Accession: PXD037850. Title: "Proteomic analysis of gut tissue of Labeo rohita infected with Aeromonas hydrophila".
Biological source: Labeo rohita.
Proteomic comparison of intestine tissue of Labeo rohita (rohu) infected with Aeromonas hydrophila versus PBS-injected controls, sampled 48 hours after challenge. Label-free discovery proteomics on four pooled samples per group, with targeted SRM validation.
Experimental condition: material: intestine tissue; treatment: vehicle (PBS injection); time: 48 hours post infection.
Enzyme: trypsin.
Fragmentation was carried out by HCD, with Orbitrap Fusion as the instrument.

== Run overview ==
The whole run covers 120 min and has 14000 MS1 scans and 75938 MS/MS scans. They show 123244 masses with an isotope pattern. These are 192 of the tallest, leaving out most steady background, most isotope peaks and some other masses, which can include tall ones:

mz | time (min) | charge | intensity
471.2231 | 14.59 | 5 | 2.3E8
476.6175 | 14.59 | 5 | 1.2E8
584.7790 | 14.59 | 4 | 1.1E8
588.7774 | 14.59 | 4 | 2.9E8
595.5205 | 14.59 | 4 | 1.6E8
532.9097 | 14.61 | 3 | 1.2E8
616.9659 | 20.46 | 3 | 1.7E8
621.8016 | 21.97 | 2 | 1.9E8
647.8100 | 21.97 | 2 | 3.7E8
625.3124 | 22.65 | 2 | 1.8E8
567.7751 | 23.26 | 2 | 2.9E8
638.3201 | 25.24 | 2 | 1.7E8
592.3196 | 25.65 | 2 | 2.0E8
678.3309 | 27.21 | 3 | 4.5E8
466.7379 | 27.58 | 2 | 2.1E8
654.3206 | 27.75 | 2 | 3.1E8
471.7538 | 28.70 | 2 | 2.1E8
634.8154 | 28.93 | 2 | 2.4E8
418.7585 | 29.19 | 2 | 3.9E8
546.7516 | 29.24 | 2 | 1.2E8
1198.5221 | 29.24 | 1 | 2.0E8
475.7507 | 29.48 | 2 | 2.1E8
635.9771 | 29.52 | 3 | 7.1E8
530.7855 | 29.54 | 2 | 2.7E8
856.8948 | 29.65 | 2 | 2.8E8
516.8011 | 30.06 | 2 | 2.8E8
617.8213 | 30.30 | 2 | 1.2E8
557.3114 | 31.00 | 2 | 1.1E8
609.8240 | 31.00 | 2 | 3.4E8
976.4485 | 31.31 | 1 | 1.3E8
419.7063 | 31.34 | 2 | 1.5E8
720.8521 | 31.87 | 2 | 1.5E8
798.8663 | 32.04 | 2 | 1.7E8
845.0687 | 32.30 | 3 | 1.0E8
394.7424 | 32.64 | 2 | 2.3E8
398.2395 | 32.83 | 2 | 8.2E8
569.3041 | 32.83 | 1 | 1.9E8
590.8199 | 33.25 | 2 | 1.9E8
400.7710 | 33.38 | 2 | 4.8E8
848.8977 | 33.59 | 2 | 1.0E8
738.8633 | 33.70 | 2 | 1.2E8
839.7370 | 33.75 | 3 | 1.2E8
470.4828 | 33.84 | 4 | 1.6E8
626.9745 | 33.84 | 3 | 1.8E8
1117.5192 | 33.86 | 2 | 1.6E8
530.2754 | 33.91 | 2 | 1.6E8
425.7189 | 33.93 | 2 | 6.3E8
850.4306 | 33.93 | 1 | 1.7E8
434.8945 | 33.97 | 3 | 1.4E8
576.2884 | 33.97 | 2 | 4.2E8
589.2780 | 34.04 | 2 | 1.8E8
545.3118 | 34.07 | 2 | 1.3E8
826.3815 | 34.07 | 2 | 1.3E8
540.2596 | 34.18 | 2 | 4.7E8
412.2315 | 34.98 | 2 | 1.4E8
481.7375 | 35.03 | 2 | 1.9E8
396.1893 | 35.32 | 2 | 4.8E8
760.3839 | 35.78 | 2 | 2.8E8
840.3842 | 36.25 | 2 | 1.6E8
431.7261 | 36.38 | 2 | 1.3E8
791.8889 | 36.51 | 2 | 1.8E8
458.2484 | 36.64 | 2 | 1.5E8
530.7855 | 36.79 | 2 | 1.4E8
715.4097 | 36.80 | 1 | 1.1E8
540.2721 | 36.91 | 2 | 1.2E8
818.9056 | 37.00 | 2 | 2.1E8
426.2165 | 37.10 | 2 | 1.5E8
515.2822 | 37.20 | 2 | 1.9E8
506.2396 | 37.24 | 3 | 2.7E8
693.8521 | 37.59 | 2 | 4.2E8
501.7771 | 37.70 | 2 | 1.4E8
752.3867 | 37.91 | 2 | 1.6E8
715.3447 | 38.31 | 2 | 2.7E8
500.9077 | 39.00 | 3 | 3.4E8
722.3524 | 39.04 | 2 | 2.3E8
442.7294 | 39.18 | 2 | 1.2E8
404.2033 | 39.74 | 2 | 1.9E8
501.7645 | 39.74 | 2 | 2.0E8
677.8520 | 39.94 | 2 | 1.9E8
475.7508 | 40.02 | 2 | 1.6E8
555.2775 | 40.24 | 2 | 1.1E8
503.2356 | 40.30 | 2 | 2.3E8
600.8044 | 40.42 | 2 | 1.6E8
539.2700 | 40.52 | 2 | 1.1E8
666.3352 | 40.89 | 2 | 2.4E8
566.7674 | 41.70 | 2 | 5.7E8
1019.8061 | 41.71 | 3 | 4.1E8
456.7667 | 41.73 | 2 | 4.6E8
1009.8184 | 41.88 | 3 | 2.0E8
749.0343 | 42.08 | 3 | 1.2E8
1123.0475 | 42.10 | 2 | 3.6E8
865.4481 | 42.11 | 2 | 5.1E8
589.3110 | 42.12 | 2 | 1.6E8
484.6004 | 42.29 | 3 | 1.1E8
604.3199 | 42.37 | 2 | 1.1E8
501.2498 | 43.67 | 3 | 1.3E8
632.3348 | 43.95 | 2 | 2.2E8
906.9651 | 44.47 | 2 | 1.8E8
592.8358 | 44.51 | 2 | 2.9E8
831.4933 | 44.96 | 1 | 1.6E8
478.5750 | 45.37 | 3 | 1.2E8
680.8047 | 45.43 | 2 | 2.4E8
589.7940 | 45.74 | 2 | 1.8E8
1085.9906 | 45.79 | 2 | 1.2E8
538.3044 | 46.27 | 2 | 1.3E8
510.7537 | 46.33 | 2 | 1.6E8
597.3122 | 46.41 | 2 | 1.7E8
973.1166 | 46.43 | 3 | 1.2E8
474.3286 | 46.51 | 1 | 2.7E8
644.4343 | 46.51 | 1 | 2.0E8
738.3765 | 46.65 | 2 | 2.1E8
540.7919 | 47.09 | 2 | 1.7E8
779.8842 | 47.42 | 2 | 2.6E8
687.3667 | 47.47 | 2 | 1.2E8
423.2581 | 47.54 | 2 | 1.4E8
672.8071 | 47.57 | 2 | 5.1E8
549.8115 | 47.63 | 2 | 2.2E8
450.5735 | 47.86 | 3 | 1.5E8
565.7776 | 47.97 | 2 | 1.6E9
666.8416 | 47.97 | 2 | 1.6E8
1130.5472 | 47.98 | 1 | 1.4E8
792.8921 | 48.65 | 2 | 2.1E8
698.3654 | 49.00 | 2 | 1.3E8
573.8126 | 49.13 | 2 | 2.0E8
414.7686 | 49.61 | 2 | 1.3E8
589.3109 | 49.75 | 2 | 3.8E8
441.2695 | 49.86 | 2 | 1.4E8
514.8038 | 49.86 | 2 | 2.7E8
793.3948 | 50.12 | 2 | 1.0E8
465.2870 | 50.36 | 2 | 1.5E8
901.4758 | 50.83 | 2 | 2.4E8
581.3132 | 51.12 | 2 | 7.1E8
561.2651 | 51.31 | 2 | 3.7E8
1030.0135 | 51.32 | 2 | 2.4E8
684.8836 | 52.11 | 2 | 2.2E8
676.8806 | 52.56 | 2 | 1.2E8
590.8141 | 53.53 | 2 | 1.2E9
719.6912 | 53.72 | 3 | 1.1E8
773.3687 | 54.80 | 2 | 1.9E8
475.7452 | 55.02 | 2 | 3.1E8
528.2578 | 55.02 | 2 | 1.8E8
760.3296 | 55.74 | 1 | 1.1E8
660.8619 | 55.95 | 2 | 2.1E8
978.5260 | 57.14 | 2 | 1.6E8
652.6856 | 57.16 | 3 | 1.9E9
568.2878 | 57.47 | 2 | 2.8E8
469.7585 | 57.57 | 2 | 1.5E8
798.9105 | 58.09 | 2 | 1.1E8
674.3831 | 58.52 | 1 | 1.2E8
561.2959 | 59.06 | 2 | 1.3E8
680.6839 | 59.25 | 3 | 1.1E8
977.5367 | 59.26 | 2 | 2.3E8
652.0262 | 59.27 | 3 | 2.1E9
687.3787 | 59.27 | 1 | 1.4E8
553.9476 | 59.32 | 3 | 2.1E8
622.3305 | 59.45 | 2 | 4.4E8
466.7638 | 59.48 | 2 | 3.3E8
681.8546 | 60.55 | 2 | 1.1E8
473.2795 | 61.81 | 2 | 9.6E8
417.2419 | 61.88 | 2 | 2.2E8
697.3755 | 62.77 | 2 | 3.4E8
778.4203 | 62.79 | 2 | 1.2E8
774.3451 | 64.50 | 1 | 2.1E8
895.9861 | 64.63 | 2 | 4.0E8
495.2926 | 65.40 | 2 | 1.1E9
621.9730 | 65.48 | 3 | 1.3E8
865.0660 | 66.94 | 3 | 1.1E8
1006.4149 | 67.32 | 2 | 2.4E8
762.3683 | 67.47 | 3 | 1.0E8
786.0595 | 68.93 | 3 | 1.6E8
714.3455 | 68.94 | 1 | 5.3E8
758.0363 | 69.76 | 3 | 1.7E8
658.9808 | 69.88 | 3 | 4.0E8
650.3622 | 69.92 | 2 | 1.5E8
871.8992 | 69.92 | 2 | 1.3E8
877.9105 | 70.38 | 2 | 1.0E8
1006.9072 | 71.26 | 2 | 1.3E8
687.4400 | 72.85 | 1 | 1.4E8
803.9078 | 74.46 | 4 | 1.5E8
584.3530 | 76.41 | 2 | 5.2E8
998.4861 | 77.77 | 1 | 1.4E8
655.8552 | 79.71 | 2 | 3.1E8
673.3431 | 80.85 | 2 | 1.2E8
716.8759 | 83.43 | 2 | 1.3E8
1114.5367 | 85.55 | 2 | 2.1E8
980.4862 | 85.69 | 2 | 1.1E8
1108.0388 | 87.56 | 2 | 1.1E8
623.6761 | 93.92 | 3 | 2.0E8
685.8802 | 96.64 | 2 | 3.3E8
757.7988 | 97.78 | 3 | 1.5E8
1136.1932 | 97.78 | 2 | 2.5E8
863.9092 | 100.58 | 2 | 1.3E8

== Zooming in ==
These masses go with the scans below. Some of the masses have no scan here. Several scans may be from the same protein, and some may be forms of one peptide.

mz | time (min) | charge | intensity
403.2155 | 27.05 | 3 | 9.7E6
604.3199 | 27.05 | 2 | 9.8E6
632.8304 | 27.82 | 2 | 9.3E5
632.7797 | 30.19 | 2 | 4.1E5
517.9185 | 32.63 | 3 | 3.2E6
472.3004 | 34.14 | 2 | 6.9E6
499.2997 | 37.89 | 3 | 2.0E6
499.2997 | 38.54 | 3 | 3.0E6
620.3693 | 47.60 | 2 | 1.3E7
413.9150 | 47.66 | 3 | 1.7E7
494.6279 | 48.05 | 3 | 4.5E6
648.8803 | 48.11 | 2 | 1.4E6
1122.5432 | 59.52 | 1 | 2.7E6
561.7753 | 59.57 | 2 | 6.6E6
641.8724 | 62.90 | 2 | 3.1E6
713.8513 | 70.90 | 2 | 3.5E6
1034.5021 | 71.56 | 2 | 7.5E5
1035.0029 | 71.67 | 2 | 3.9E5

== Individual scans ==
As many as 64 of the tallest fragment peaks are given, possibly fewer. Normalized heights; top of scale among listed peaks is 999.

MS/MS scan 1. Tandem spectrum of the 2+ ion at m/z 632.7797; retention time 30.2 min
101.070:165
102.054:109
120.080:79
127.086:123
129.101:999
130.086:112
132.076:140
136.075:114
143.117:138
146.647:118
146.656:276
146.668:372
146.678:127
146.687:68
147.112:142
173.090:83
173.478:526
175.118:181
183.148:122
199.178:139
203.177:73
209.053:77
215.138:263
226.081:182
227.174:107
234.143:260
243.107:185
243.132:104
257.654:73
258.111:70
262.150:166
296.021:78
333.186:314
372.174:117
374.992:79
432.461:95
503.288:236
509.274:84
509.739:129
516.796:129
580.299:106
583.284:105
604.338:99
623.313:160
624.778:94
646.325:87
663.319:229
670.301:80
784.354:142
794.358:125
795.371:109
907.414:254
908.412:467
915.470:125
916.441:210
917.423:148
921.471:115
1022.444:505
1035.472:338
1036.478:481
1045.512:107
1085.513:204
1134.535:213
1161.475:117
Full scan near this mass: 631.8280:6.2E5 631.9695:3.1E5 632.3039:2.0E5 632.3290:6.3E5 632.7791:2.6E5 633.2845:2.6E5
Suggested sequence: NQNNMC[Carbamidomethyl]GIASR (confidence 0.99)
Peak assignments: 175.118 [y1], 262.150 [y2], 333.186 [y3], 503.288 [y5], 663.319 [y6], 794.358 [y7], 908.412 [y8], 1022.444 [y9], 243.107 [b2], 226.081 [b2-NH3], 101.070 [immonium Q]

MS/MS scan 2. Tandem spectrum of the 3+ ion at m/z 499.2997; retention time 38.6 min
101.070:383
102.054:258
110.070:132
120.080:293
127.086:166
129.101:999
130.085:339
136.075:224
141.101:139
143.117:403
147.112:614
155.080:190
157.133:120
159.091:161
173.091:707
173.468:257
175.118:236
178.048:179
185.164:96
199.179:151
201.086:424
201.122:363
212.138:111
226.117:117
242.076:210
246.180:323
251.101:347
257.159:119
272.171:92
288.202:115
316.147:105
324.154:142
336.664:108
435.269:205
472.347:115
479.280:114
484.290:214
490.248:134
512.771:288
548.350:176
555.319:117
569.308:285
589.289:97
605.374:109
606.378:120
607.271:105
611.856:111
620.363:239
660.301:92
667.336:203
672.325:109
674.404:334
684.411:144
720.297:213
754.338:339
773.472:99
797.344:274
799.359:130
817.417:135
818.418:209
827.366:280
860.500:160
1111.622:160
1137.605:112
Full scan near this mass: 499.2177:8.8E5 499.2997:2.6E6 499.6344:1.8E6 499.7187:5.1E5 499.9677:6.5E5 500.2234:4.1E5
Suggested sequence: [Carbamidomethyl]-AKKPGPSVSDLIVK (confidence 0.80)
Peak assignments: 147.112 [y1], 246.180 [y2], 472.347 [y4], 674.404 [y6], 773.472 [y7], 860.500 [y8], 479.280 [y9^2], 1111.622 [y11], 620.363 [y12^2], 684.411 [y13^2], 257.159 [b2], 512.771 [b10^2], 1137.605 [b11], 569.308 [b11^2], 129.101 [y1-H2O], 130.085 [y1-NH3], 611.856 [y12-NH3^2], 120.080 [b2-H2O^2], 101.070 [a1], 316.147 [int SDL]

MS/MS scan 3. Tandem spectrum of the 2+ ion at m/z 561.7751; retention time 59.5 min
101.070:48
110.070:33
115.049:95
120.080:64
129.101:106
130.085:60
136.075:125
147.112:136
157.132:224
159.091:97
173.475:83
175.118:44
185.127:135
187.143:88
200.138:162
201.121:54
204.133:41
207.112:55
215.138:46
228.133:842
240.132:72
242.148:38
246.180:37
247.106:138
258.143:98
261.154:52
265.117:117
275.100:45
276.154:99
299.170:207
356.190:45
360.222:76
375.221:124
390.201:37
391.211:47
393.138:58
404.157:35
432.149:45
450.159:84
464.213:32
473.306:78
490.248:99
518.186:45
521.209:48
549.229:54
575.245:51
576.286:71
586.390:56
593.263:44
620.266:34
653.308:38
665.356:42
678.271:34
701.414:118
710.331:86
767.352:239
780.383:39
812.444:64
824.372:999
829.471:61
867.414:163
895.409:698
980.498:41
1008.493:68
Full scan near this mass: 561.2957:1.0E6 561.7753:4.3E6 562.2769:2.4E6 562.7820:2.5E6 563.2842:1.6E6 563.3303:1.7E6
Suggested sequence: [Carbamyl]-ALAGGGYDVEK (confidence 0.85)
Peak assignments: 147.112 [y1], 276.154 [y2], 375.221 [y3], 490.248 [y4], 653.308 [y5], 710.331 [y6], 767.352 [y7], 824.372 [y8], 895.409 [y9], 1008.493 [y10], 115.049 [b1], 228.133 [b2], 299.170 [b3], 356.190 [b4], 129.101 [y1-H2O], 130.085 [y1-NH3], 258.143 [y2-H2O], 200.138 [a2], 157.132 [int LA-CO], 185.127 [int LA], 242.148 [int LAG], 393.138 [int GGYD], 136.075 [immonium Y]

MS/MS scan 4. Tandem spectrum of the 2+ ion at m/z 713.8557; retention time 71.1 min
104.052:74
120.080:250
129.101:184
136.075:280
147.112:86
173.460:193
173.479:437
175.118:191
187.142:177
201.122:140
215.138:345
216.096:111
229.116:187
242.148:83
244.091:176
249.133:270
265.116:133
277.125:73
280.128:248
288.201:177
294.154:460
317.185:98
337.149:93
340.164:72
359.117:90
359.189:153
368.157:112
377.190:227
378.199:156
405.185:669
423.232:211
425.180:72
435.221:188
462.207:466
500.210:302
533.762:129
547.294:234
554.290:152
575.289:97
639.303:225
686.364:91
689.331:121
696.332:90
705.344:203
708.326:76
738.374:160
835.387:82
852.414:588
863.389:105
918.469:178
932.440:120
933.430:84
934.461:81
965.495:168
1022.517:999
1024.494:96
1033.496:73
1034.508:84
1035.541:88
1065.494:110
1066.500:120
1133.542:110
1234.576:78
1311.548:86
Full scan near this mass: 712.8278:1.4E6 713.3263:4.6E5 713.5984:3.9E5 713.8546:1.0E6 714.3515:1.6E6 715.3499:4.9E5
Suggested sequence: TLSC[Carbamidomethyl]LNGSKSMTK (confidence 0.90)
Peak assignments: 147.112 [y1], 738.374 [y7], 852.414 [y8], 965.495 [y9], 215.138 [b2], 462.207 [b4], 575.289 [b5], 689.331 [b6], 129.101 [y1-H2O], 835.387 [y8-NH3], 187.142 [a2], 705.344 [p-NH3^2], 104.052 [immonium M]

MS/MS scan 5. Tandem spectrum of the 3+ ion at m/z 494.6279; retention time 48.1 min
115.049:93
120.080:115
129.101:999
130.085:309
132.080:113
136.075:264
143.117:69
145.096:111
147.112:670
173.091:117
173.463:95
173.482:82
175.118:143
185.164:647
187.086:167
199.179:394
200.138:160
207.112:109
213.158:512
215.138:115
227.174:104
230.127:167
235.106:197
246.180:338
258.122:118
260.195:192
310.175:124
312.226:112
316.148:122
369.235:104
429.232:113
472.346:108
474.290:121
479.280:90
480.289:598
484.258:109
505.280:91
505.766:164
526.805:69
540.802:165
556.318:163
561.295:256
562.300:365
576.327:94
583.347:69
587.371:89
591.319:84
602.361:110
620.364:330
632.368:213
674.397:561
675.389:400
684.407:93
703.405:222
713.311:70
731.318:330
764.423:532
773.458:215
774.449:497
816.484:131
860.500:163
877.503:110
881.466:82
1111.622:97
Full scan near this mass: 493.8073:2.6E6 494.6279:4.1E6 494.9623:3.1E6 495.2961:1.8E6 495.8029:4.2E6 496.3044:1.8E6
Suggested sequence: [Carbamyl]-AKKPGPSVSDLIVK (confidence 0.85)
Peak assignments: 147.112 [y1], 246.180 [y2], 472.346 [y4], 587.371 [y5], 674.397 [y6], 860.500 [y8], 479.280 [y9^2], 1111.622 [y11], 556.318 [y11^2], 620.364 [y12^2], 684.407 [y13^2], 115.049 [b1], 505.766 [b10^2], 562.300 [b11^2], 129.101 [y1-H2O], 130.085 [y1-NH3], 316.148 [int SDL], 429.232 [int SDLI]

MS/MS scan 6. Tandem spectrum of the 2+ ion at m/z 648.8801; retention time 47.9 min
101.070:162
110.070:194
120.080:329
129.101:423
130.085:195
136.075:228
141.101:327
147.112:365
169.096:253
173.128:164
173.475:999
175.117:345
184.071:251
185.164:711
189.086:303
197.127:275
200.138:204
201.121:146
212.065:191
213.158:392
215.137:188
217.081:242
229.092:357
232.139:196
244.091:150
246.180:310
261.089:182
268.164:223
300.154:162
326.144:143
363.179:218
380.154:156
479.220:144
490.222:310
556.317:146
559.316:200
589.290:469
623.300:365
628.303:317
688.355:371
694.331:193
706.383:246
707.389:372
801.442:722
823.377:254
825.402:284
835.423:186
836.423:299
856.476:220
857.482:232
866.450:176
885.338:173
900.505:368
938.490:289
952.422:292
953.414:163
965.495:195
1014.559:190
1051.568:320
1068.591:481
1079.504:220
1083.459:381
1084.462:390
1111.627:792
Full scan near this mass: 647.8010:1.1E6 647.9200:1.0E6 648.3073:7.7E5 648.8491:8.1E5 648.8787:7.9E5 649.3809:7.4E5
Suggested sequence: K[Carbamidomethyl]PGPSVSDLIVK (confidence 0.30); else [Carbamidomethyl]-KPGPSVSDLIVK (confidence 0.05)
Peak assignments, assuming the first: 147.112 [y1], 246.180 [y2], 1111.627 [y11], 556.317 [y11^2], 825.402 [b8], 938.490 [b9], 1051.568 [b10], 129.101 [y1-H2O], 130.085 [y1-NH3]

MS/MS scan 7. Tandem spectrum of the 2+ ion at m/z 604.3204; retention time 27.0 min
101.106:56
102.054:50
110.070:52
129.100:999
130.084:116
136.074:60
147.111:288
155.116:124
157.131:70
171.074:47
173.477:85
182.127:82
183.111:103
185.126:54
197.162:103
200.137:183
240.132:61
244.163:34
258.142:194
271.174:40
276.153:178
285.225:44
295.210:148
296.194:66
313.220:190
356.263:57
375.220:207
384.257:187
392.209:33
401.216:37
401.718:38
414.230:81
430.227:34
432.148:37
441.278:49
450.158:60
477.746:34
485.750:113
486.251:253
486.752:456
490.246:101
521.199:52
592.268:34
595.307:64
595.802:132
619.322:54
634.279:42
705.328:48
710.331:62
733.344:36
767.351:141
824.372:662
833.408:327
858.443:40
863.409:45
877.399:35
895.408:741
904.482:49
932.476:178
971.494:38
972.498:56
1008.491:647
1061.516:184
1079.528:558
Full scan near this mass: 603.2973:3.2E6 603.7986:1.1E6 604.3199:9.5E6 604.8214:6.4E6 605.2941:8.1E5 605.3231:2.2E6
Against scan 3, the neutral mass is about 85.09 Da heavier. Recurring here: that scan's y2, y3, y4, y6, y7, y8, y9 and y10. Shifted by that mass: scan 3's b1 to 200.137 (b2 here), b2 to 313.220 (b3 here), b3 to 384.257 (b4 here), b4 to 441.278 (b5 here).
Suggested sequence: KALAGGGYDVEK (confidence 0.99)
Peak assignments: 147.111 [y1], 276.153 [y2], 375.220 [y3], 490.246 [y4], 710.331 [y6], 767.351 [y7], 824.372 [y8], 895.408 [y9], 1008.491 [y10], 1079.528 [y11], 200.137 [b2], 313.220 [b3], 384.257 [b4], 441.278 [b5], 833.408 [b9], 932.476 [b10], 1061.516 [b11], 129.100 [y1-H2O], 130.084 [y1-NH3], 258.142 [y2-H2O], 877.399 [y9-H2O], 182.127 [b2-H2O], 183.111 [b2-NH3], 295.210 [b3-H2O], 296.194 [b3-NH3], 101.106 [a1], 285.225 [a3], 356.263 [a4], 904.482 [a10], 595.307 [p-H2O^2], 595.802 [p-NH3^2], 157.131 [int AL-CO], 185.126 [int AL], 102.054 [immonium E], 136.074 [immonium Y]

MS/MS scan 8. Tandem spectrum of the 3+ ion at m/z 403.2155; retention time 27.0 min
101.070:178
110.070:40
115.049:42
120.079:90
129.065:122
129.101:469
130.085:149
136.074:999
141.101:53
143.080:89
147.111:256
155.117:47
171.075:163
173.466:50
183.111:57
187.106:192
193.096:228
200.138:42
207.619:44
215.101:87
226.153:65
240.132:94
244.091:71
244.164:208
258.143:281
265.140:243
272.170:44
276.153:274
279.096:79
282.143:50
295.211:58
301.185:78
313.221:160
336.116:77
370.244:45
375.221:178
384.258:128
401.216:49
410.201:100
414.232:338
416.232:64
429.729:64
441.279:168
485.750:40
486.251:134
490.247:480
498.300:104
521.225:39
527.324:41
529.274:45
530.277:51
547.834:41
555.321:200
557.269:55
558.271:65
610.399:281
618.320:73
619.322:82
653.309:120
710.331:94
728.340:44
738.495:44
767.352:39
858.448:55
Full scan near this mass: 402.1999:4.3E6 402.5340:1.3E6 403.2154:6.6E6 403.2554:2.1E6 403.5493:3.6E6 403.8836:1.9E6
The same neutral mass as scan 7, in a different charge state and at about the same time. Shared peaks include scan 7's b4, b5, y1, y2, y3, y4, y6 and y7.
Suggested sequence: KALAGGGYDVEK (confidence 0.99)
Peak assignments: 147.111 [y1], 276.153 [y2], 375.221 [y3], 490.247 [y4], 653.309 [y5], 710.331 [y6], 767.352 [y7], 200.138 [b2], 313.221 [b3], 384.258 [b4], 441.279 [b5], 498.300 [b6], 555.321 [b7], 129.101 [y1-H2O], 130.085 [y1-NH3], 258.143 [y2-H2O], 183.111 [b2-NH3], 295.211 [b3-H2O], 527.324 [a7], 101.070 [int AG-CO], 115.049 [int GG], 129.065 [int AG], 187.106 [int DV-CO], 215.101 [int DV], 279.096 [int YD], 336.116 [int GYD], 136.074 [immonium Y]

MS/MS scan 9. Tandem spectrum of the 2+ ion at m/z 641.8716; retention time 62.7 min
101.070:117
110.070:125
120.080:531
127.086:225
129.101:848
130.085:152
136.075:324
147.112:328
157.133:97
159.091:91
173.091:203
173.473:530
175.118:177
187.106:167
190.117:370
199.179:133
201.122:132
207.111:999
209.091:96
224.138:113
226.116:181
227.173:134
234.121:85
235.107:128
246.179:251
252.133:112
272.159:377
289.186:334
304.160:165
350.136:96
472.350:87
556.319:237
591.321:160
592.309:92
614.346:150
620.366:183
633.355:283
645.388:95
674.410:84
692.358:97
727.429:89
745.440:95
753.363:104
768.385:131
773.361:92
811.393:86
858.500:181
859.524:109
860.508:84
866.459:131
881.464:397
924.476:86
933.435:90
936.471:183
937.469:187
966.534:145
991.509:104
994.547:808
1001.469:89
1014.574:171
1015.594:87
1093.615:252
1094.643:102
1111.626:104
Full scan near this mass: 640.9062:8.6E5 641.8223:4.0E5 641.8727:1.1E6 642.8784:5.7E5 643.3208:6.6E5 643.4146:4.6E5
Relative to scan 5, the neutral mass is about 199.13 Da lighter. Shared peaks include that scan's y1, y2, y4, y6, y8, y11 and y11^2.
Suggested sequence: [Carbamyl]-KPGPSVSDLIVK (confidence 0.85)
Peak assignments: 147.112 [y1], 246.179 [y2], 472.350 [y4], 674.410 [y6], 860.508 [y8], 1014.574 [y10], 1111.626 [y11], 556.319 [y11^2], 811.393 [b8], 924.476 [b9], 129.101 [y1-H2O], 130.085 [y1-NH3], 1093.615 [y11-H2O], 252.133 [b2-NH3], 591.321 [b6-H2O], 592.309 [b6-NH3], 633.355 [p-NH3^2]

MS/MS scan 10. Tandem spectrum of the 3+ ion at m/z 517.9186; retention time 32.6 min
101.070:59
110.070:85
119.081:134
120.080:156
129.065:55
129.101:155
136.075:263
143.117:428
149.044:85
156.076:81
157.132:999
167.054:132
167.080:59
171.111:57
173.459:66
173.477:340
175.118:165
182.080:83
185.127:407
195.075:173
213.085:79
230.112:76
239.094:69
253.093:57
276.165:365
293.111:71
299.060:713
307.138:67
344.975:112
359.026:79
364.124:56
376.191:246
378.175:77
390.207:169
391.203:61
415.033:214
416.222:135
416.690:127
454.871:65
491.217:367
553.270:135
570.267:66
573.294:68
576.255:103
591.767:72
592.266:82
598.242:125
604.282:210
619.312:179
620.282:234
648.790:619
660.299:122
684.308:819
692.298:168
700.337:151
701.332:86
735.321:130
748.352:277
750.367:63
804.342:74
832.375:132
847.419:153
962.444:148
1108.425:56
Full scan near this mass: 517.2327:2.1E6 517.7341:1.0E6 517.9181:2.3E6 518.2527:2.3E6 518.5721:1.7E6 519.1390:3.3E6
Suggested sequence: ALAGGGYDVEKN[Deamidated]NSR (confidence 0.98)
Peak assignments: 175.118 [y1], 376.191 [y3], 491.217 [y4], 619.312 [y5], 748.352 [y6], 847.419 [y7], 962.444 [y8], 591.767 [y10^2], 620.282 [y11^2], 648.790 [y12^2], 684.308 [y13^2], 185.127 [b2], 157.132 [a2], 101.070 [int AG-CO], 129.065 [int AG], 136.075 [immonium Y], 592.266 [y10^2 13C]

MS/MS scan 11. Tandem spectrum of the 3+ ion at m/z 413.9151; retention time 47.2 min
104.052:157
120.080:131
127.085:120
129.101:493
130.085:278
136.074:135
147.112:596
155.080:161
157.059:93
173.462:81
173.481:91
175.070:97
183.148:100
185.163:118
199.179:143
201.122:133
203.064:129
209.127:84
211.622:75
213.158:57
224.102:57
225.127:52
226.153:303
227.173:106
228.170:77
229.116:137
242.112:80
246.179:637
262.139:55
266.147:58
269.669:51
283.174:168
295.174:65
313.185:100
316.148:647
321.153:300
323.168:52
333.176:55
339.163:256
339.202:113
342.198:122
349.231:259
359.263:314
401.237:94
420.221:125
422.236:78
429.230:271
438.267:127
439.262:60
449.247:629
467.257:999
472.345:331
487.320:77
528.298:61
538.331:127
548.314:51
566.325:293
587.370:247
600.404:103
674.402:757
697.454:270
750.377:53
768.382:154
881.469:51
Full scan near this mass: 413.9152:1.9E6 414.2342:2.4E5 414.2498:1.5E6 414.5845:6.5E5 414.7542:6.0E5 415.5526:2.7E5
Relative to scan 9, this peptide measures about 43.01 Da lighter. Recurring here: that scan's y1, y2, y4 and y6. Shifted by that mass: that scan's b8 to 768.382, b9 to 881.469.
Suggested sequence: KPGPSVSDLIVK (confidence 0.99)
Peak assignments: 147.112 [y1], 246.179 [y2], 359.263 [y3], 472.345 [y4], 587.370 [y5], 674.402 [y6], 226.153 [b2], 283.174 [b3], 467.257 [b5], 566.325 [b6], 768.382 [b8], 881.469 [b9], 129.101 [y1-H2O], 130.085 [y1-NH3], 228.170 [y2-H2O], 209.127 [b2-NH3], 266.147 [b3-NH3], 449.247 [b5-H2O], 225.127 [b5-H2O^2], 548.314 [b6-H2O], 750.377 [b8-H2O], 439.262 [a5], 538.331 [a6], 127.085 [int PG-CO], 155.080 [int PG], 175.070 [int SD-CO], 185.163 [int IV-CO], 199.179 [int LI-CO], 201.122 [int DL-CO], 203.064 [int SD], 213.158 [int IV], 224.102 [int GPS-H2O], 227.173 [int LI], 229.116 [int DL], 242.112 [int GPS], 316.148 [int SDL], 339.163 [int PGPS], 342.198 [int DLI], 429.230 [int SDLI]

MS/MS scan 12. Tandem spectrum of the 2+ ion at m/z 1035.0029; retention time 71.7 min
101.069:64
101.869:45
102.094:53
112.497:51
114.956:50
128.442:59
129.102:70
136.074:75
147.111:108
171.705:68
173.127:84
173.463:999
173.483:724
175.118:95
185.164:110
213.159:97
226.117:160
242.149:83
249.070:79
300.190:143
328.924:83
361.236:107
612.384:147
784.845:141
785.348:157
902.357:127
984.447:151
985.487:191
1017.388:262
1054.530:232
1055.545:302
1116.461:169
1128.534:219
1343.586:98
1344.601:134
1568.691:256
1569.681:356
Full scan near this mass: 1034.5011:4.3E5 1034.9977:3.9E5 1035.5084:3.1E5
Suggested sequence: LVSLSPQNLVDC[Carbamidomethyl]SSSYGNK picked at isotope +1 (confidence 0.85)
Peak assignments: 147.111 [y1], 902.357 [y8], 1017.388 [y9], 1116.461 [y10], 1343.586 [y12], 1568.691 [y14], 784.845 [y14^2], 213.159 [b2], 300.190 [b3], 129.102 [y1-H2O], 185.164 [a2], 101.069 [immonium Q], 136.074 [immonium Y], 785.348 [y14^2 13C], 1344.601 [y12 13C], 1569.681 [y14 13C]

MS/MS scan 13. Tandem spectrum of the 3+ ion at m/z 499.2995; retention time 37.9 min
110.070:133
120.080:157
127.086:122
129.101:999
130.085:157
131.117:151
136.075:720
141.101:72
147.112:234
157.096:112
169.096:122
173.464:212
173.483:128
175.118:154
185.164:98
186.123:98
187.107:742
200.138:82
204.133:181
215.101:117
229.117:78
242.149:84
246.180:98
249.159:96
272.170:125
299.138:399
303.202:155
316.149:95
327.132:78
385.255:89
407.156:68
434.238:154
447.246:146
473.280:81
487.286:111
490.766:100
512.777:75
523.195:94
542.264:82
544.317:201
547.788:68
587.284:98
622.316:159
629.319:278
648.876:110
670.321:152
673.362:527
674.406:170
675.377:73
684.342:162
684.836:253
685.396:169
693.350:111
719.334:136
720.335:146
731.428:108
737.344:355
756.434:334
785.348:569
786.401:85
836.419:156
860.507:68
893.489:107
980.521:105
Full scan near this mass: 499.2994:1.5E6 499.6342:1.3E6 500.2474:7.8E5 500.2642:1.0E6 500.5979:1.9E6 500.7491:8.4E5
Suggested sequence: AKK[Carbamidomethyl]PGPSVSDLIVK (confidence 0.35)
Peak assignments: 147.112 [y1], 246.180 [y2], 674.406 [y6], 860.507 [y8], 648.876 [y12^2], 200.138 [b2], 385.255 [b3], 512.777 [b10^2], 129.101 [y1-H2O], 130.085 [y1-NH3]

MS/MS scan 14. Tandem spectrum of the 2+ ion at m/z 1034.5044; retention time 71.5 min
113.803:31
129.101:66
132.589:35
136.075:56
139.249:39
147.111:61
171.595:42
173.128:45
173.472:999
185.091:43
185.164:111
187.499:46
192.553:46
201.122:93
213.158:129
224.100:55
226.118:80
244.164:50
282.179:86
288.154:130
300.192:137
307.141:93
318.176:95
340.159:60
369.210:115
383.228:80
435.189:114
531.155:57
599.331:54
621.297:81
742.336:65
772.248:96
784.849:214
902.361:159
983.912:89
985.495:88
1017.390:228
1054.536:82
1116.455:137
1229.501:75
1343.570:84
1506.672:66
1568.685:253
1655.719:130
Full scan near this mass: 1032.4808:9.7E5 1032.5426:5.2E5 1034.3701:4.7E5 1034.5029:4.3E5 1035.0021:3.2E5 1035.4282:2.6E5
Suggested sequence: LVSLSPQNLVDC[Carbamidomethyl]SSSYGNK (confidence 0.99)
Peak assignments: 147.111 [y1], 318.176 [y3], 742.336 [y7], 902.361 [y8], 1017.390 [y9], 1116.455 [y10], 1343.570 [y12], 1568.685 [y14], 784.849 [y14^2], 1655.719 [y15], 213.158 [b2], 300.192 [b3], 129.101 [y1-H2O], 282.179 [b3-H2O], 185.164 [a2], 288.154 [int SLS], 340.159 [int PQN], 136.075 [immonium Y]

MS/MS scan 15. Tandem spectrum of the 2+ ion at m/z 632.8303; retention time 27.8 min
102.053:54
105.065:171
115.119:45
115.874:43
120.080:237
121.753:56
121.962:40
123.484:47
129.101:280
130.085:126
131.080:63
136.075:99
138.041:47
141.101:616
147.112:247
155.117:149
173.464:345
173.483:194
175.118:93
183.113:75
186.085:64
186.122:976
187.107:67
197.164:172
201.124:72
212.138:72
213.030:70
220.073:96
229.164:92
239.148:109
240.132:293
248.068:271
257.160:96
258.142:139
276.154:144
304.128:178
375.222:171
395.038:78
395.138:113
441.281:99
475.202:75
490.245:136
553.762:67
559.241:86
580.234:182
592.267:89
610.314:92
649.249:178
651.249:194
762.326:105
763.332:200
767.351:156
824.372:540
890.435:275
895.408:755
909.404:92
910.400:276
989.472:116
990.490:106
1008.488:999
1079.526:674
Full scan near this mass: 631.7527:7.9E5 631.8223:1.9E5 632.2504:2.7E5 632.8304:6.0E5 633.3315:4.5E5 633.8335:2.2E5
Against scan 7, this peptide measures about 57.02 Da heavier. Shared peaks include that scan's y2, y3, y4, y7, y8, y9, y10 and y11. Moved by the same mass: scan 7's b2 to 257.160, b4 to 441.281, b9 to 890.435.
Suggested sequence: [Carbamidomethyl]-KALAGGGYDVEK (confidence 0.90)
Peak assignments: 147.112 [y1], 276.154 [y2], 375.222 [y3], 490.245 [y4], 767.351 [y7], 824.372 [y8], 895.408 [y9], 1008.488 [y10], 1079.526 [y11], 186.122 [b1], 257.160 [b2], 441.281 [b4], 890.435 [b9], 129.101 [y1-H2O], 130.085 [y1-NH3], 258.142 [y2-H2O], 990.490 [y10-H2O], 239.148 [b2-H2O], 240.132 [b2-NH3], 229.164 [a2], 186.085 [int AGG], 102.053 [immonium E], 136.075 [immonium Y]

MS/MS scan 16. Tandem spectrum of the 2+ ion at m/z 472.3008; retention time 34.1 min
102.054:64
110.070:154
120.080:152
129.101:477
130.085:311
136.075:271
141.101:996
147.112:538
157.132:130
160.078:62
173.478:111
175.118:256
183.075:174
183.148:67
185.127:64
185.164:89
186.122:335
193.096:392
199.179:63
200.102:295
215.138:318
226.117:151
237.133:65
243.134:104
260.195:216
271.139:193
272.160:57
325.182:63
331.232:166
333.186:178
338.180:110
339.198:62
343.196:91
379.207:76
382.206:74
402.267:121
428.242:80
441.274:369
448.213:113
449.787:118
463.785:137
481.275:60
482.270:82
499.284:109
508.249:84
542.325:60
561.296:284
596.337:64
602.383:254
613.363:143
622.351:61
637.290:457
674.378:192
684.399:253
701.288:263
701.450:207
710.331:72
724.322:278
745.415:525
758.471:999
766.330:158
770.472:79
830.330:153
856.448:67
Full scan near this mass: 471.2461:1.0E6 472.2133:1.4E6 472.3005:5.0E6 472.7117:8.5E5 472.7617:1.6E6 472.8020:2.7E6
Suggested sequence: [Carbamidomethyl]-KGVSLAALK (confidence 0.80); else K[Carbamidomethyl]GVSLAALK (confidence 0.10)
Peak assignments, assuming the first: 147.112 [y1], 260.195 [y2], 331.232 [y3], 402.267 [y4], 602.383 [y6], 701.450 [y7], 758.471 [y8], 186.122 [b1], 542.325 [b5], 613.363 [b6], 684.399 [b7], 129.101 [y1-H2O], 130.085 [y1-NH3], 226.117 [b2-NH3], 325.182 [b3-NH3], 596.337 [b6-NH3], 463.785 [p-NH3^2], 272.160 [int SLA], 343.196 [int SLAA]

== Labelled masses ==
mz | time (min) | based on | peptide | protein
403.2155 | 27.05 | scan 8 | KALAGGGYDVEK | Histone H1 (A0A498L675)
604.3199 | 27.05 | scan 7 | KALAGGGYDVEK | Histone H1 (A0A498L675)
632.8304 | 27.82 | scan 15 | [Carbamidomethyl]-KALAGGGYDVEK | Histone H1 (A0A498L675)
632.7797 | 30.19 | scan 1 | NQNNMC[Carbamidomethyl]GIASR | Cathepsin S-like protein (A0A498NIR6)
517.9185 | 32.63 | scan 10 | ALAGGGYDVEKN[Deamidated]NSR | Histone H1 (A0A498L675)
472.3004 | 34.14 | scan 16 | [Carbamidomethyl]-KGVSLAALK (site uncertain) | Histone H1 (A0A498L675)
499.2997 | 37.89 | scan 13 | AKK[Carbamidomethyl]PGPSVSDLIVK (only a guess) | Histone H1 (A0A498L675), if the peptide is right
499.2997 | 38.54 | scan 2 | [Carbamidomethyl]-AKKPGPSVSDLIVK (uncertain) | Histone H1 (A0A498L675), if the peptide is right
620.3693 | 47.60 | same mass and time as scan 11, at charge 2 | KPGPSVSDLIVK | Histone H1 (A0A498L675)
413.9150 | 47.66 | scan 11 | KPGPSVSDLIVK | Histone H1 (A0A498L675)
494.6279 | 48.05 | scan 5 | [Carbamyl]-AKKPGPSVSDLIVK | Histone H1 (A0A498L675)
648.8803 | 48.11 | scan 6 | K[Carbamidomethyl]PGPSVSDLIVK (only a guess) | Histone H1 (A0A498L675), if the peptide is right
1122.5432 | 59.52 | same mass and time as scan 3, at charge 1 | [Carbamyl]-ALAGGGYDVEK | Histone H1 (A0A498L675)
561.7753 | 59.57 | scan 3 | [Carbamyl]-ALAGGGYDVEK | Histone H1 (A0A498L675)
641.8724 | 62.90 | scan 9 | [Carbamyl]-KPGPSVSDLIVK | Histone H1 (A0A498L675)
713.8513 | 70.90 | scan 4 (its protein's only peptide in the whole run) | TLSC[Carbamidomethyl]LNGSKSMTK | Zinc finger BED domain-containing 1-like protein (A0A498MDG9) (rests on one peptide)
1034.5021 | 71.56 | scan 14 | LVSLSPQNLVDC[Carbamidomethyl]SSSYGNK | Cathepsin S-like protein (A0A498NIR6)
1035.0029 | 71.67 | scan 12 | LVSLSPQNLVDC[Carbamidomethyl]SSSYGNK picked at isotope +1 | Cathepsin S-like protein (A0A498NIR6)

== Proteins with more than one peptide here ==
- Scans 1, 12 and 14: 2 peptides of Cathepsin S-like protein (ROHU_016845, A0A498NIR6). These scans cover residues 158-176 and 313-323 of its 329 residues.
- Scans 3, 5, 7, 8, 9, 10, 11, 15 and 16: 6 peptides of Histone H1 (ROHU_023657, A0A498L675). These scans cover residues 23-36 and 45-69 of its 200 residues. Scans 2, 6 and 13 may belong here too.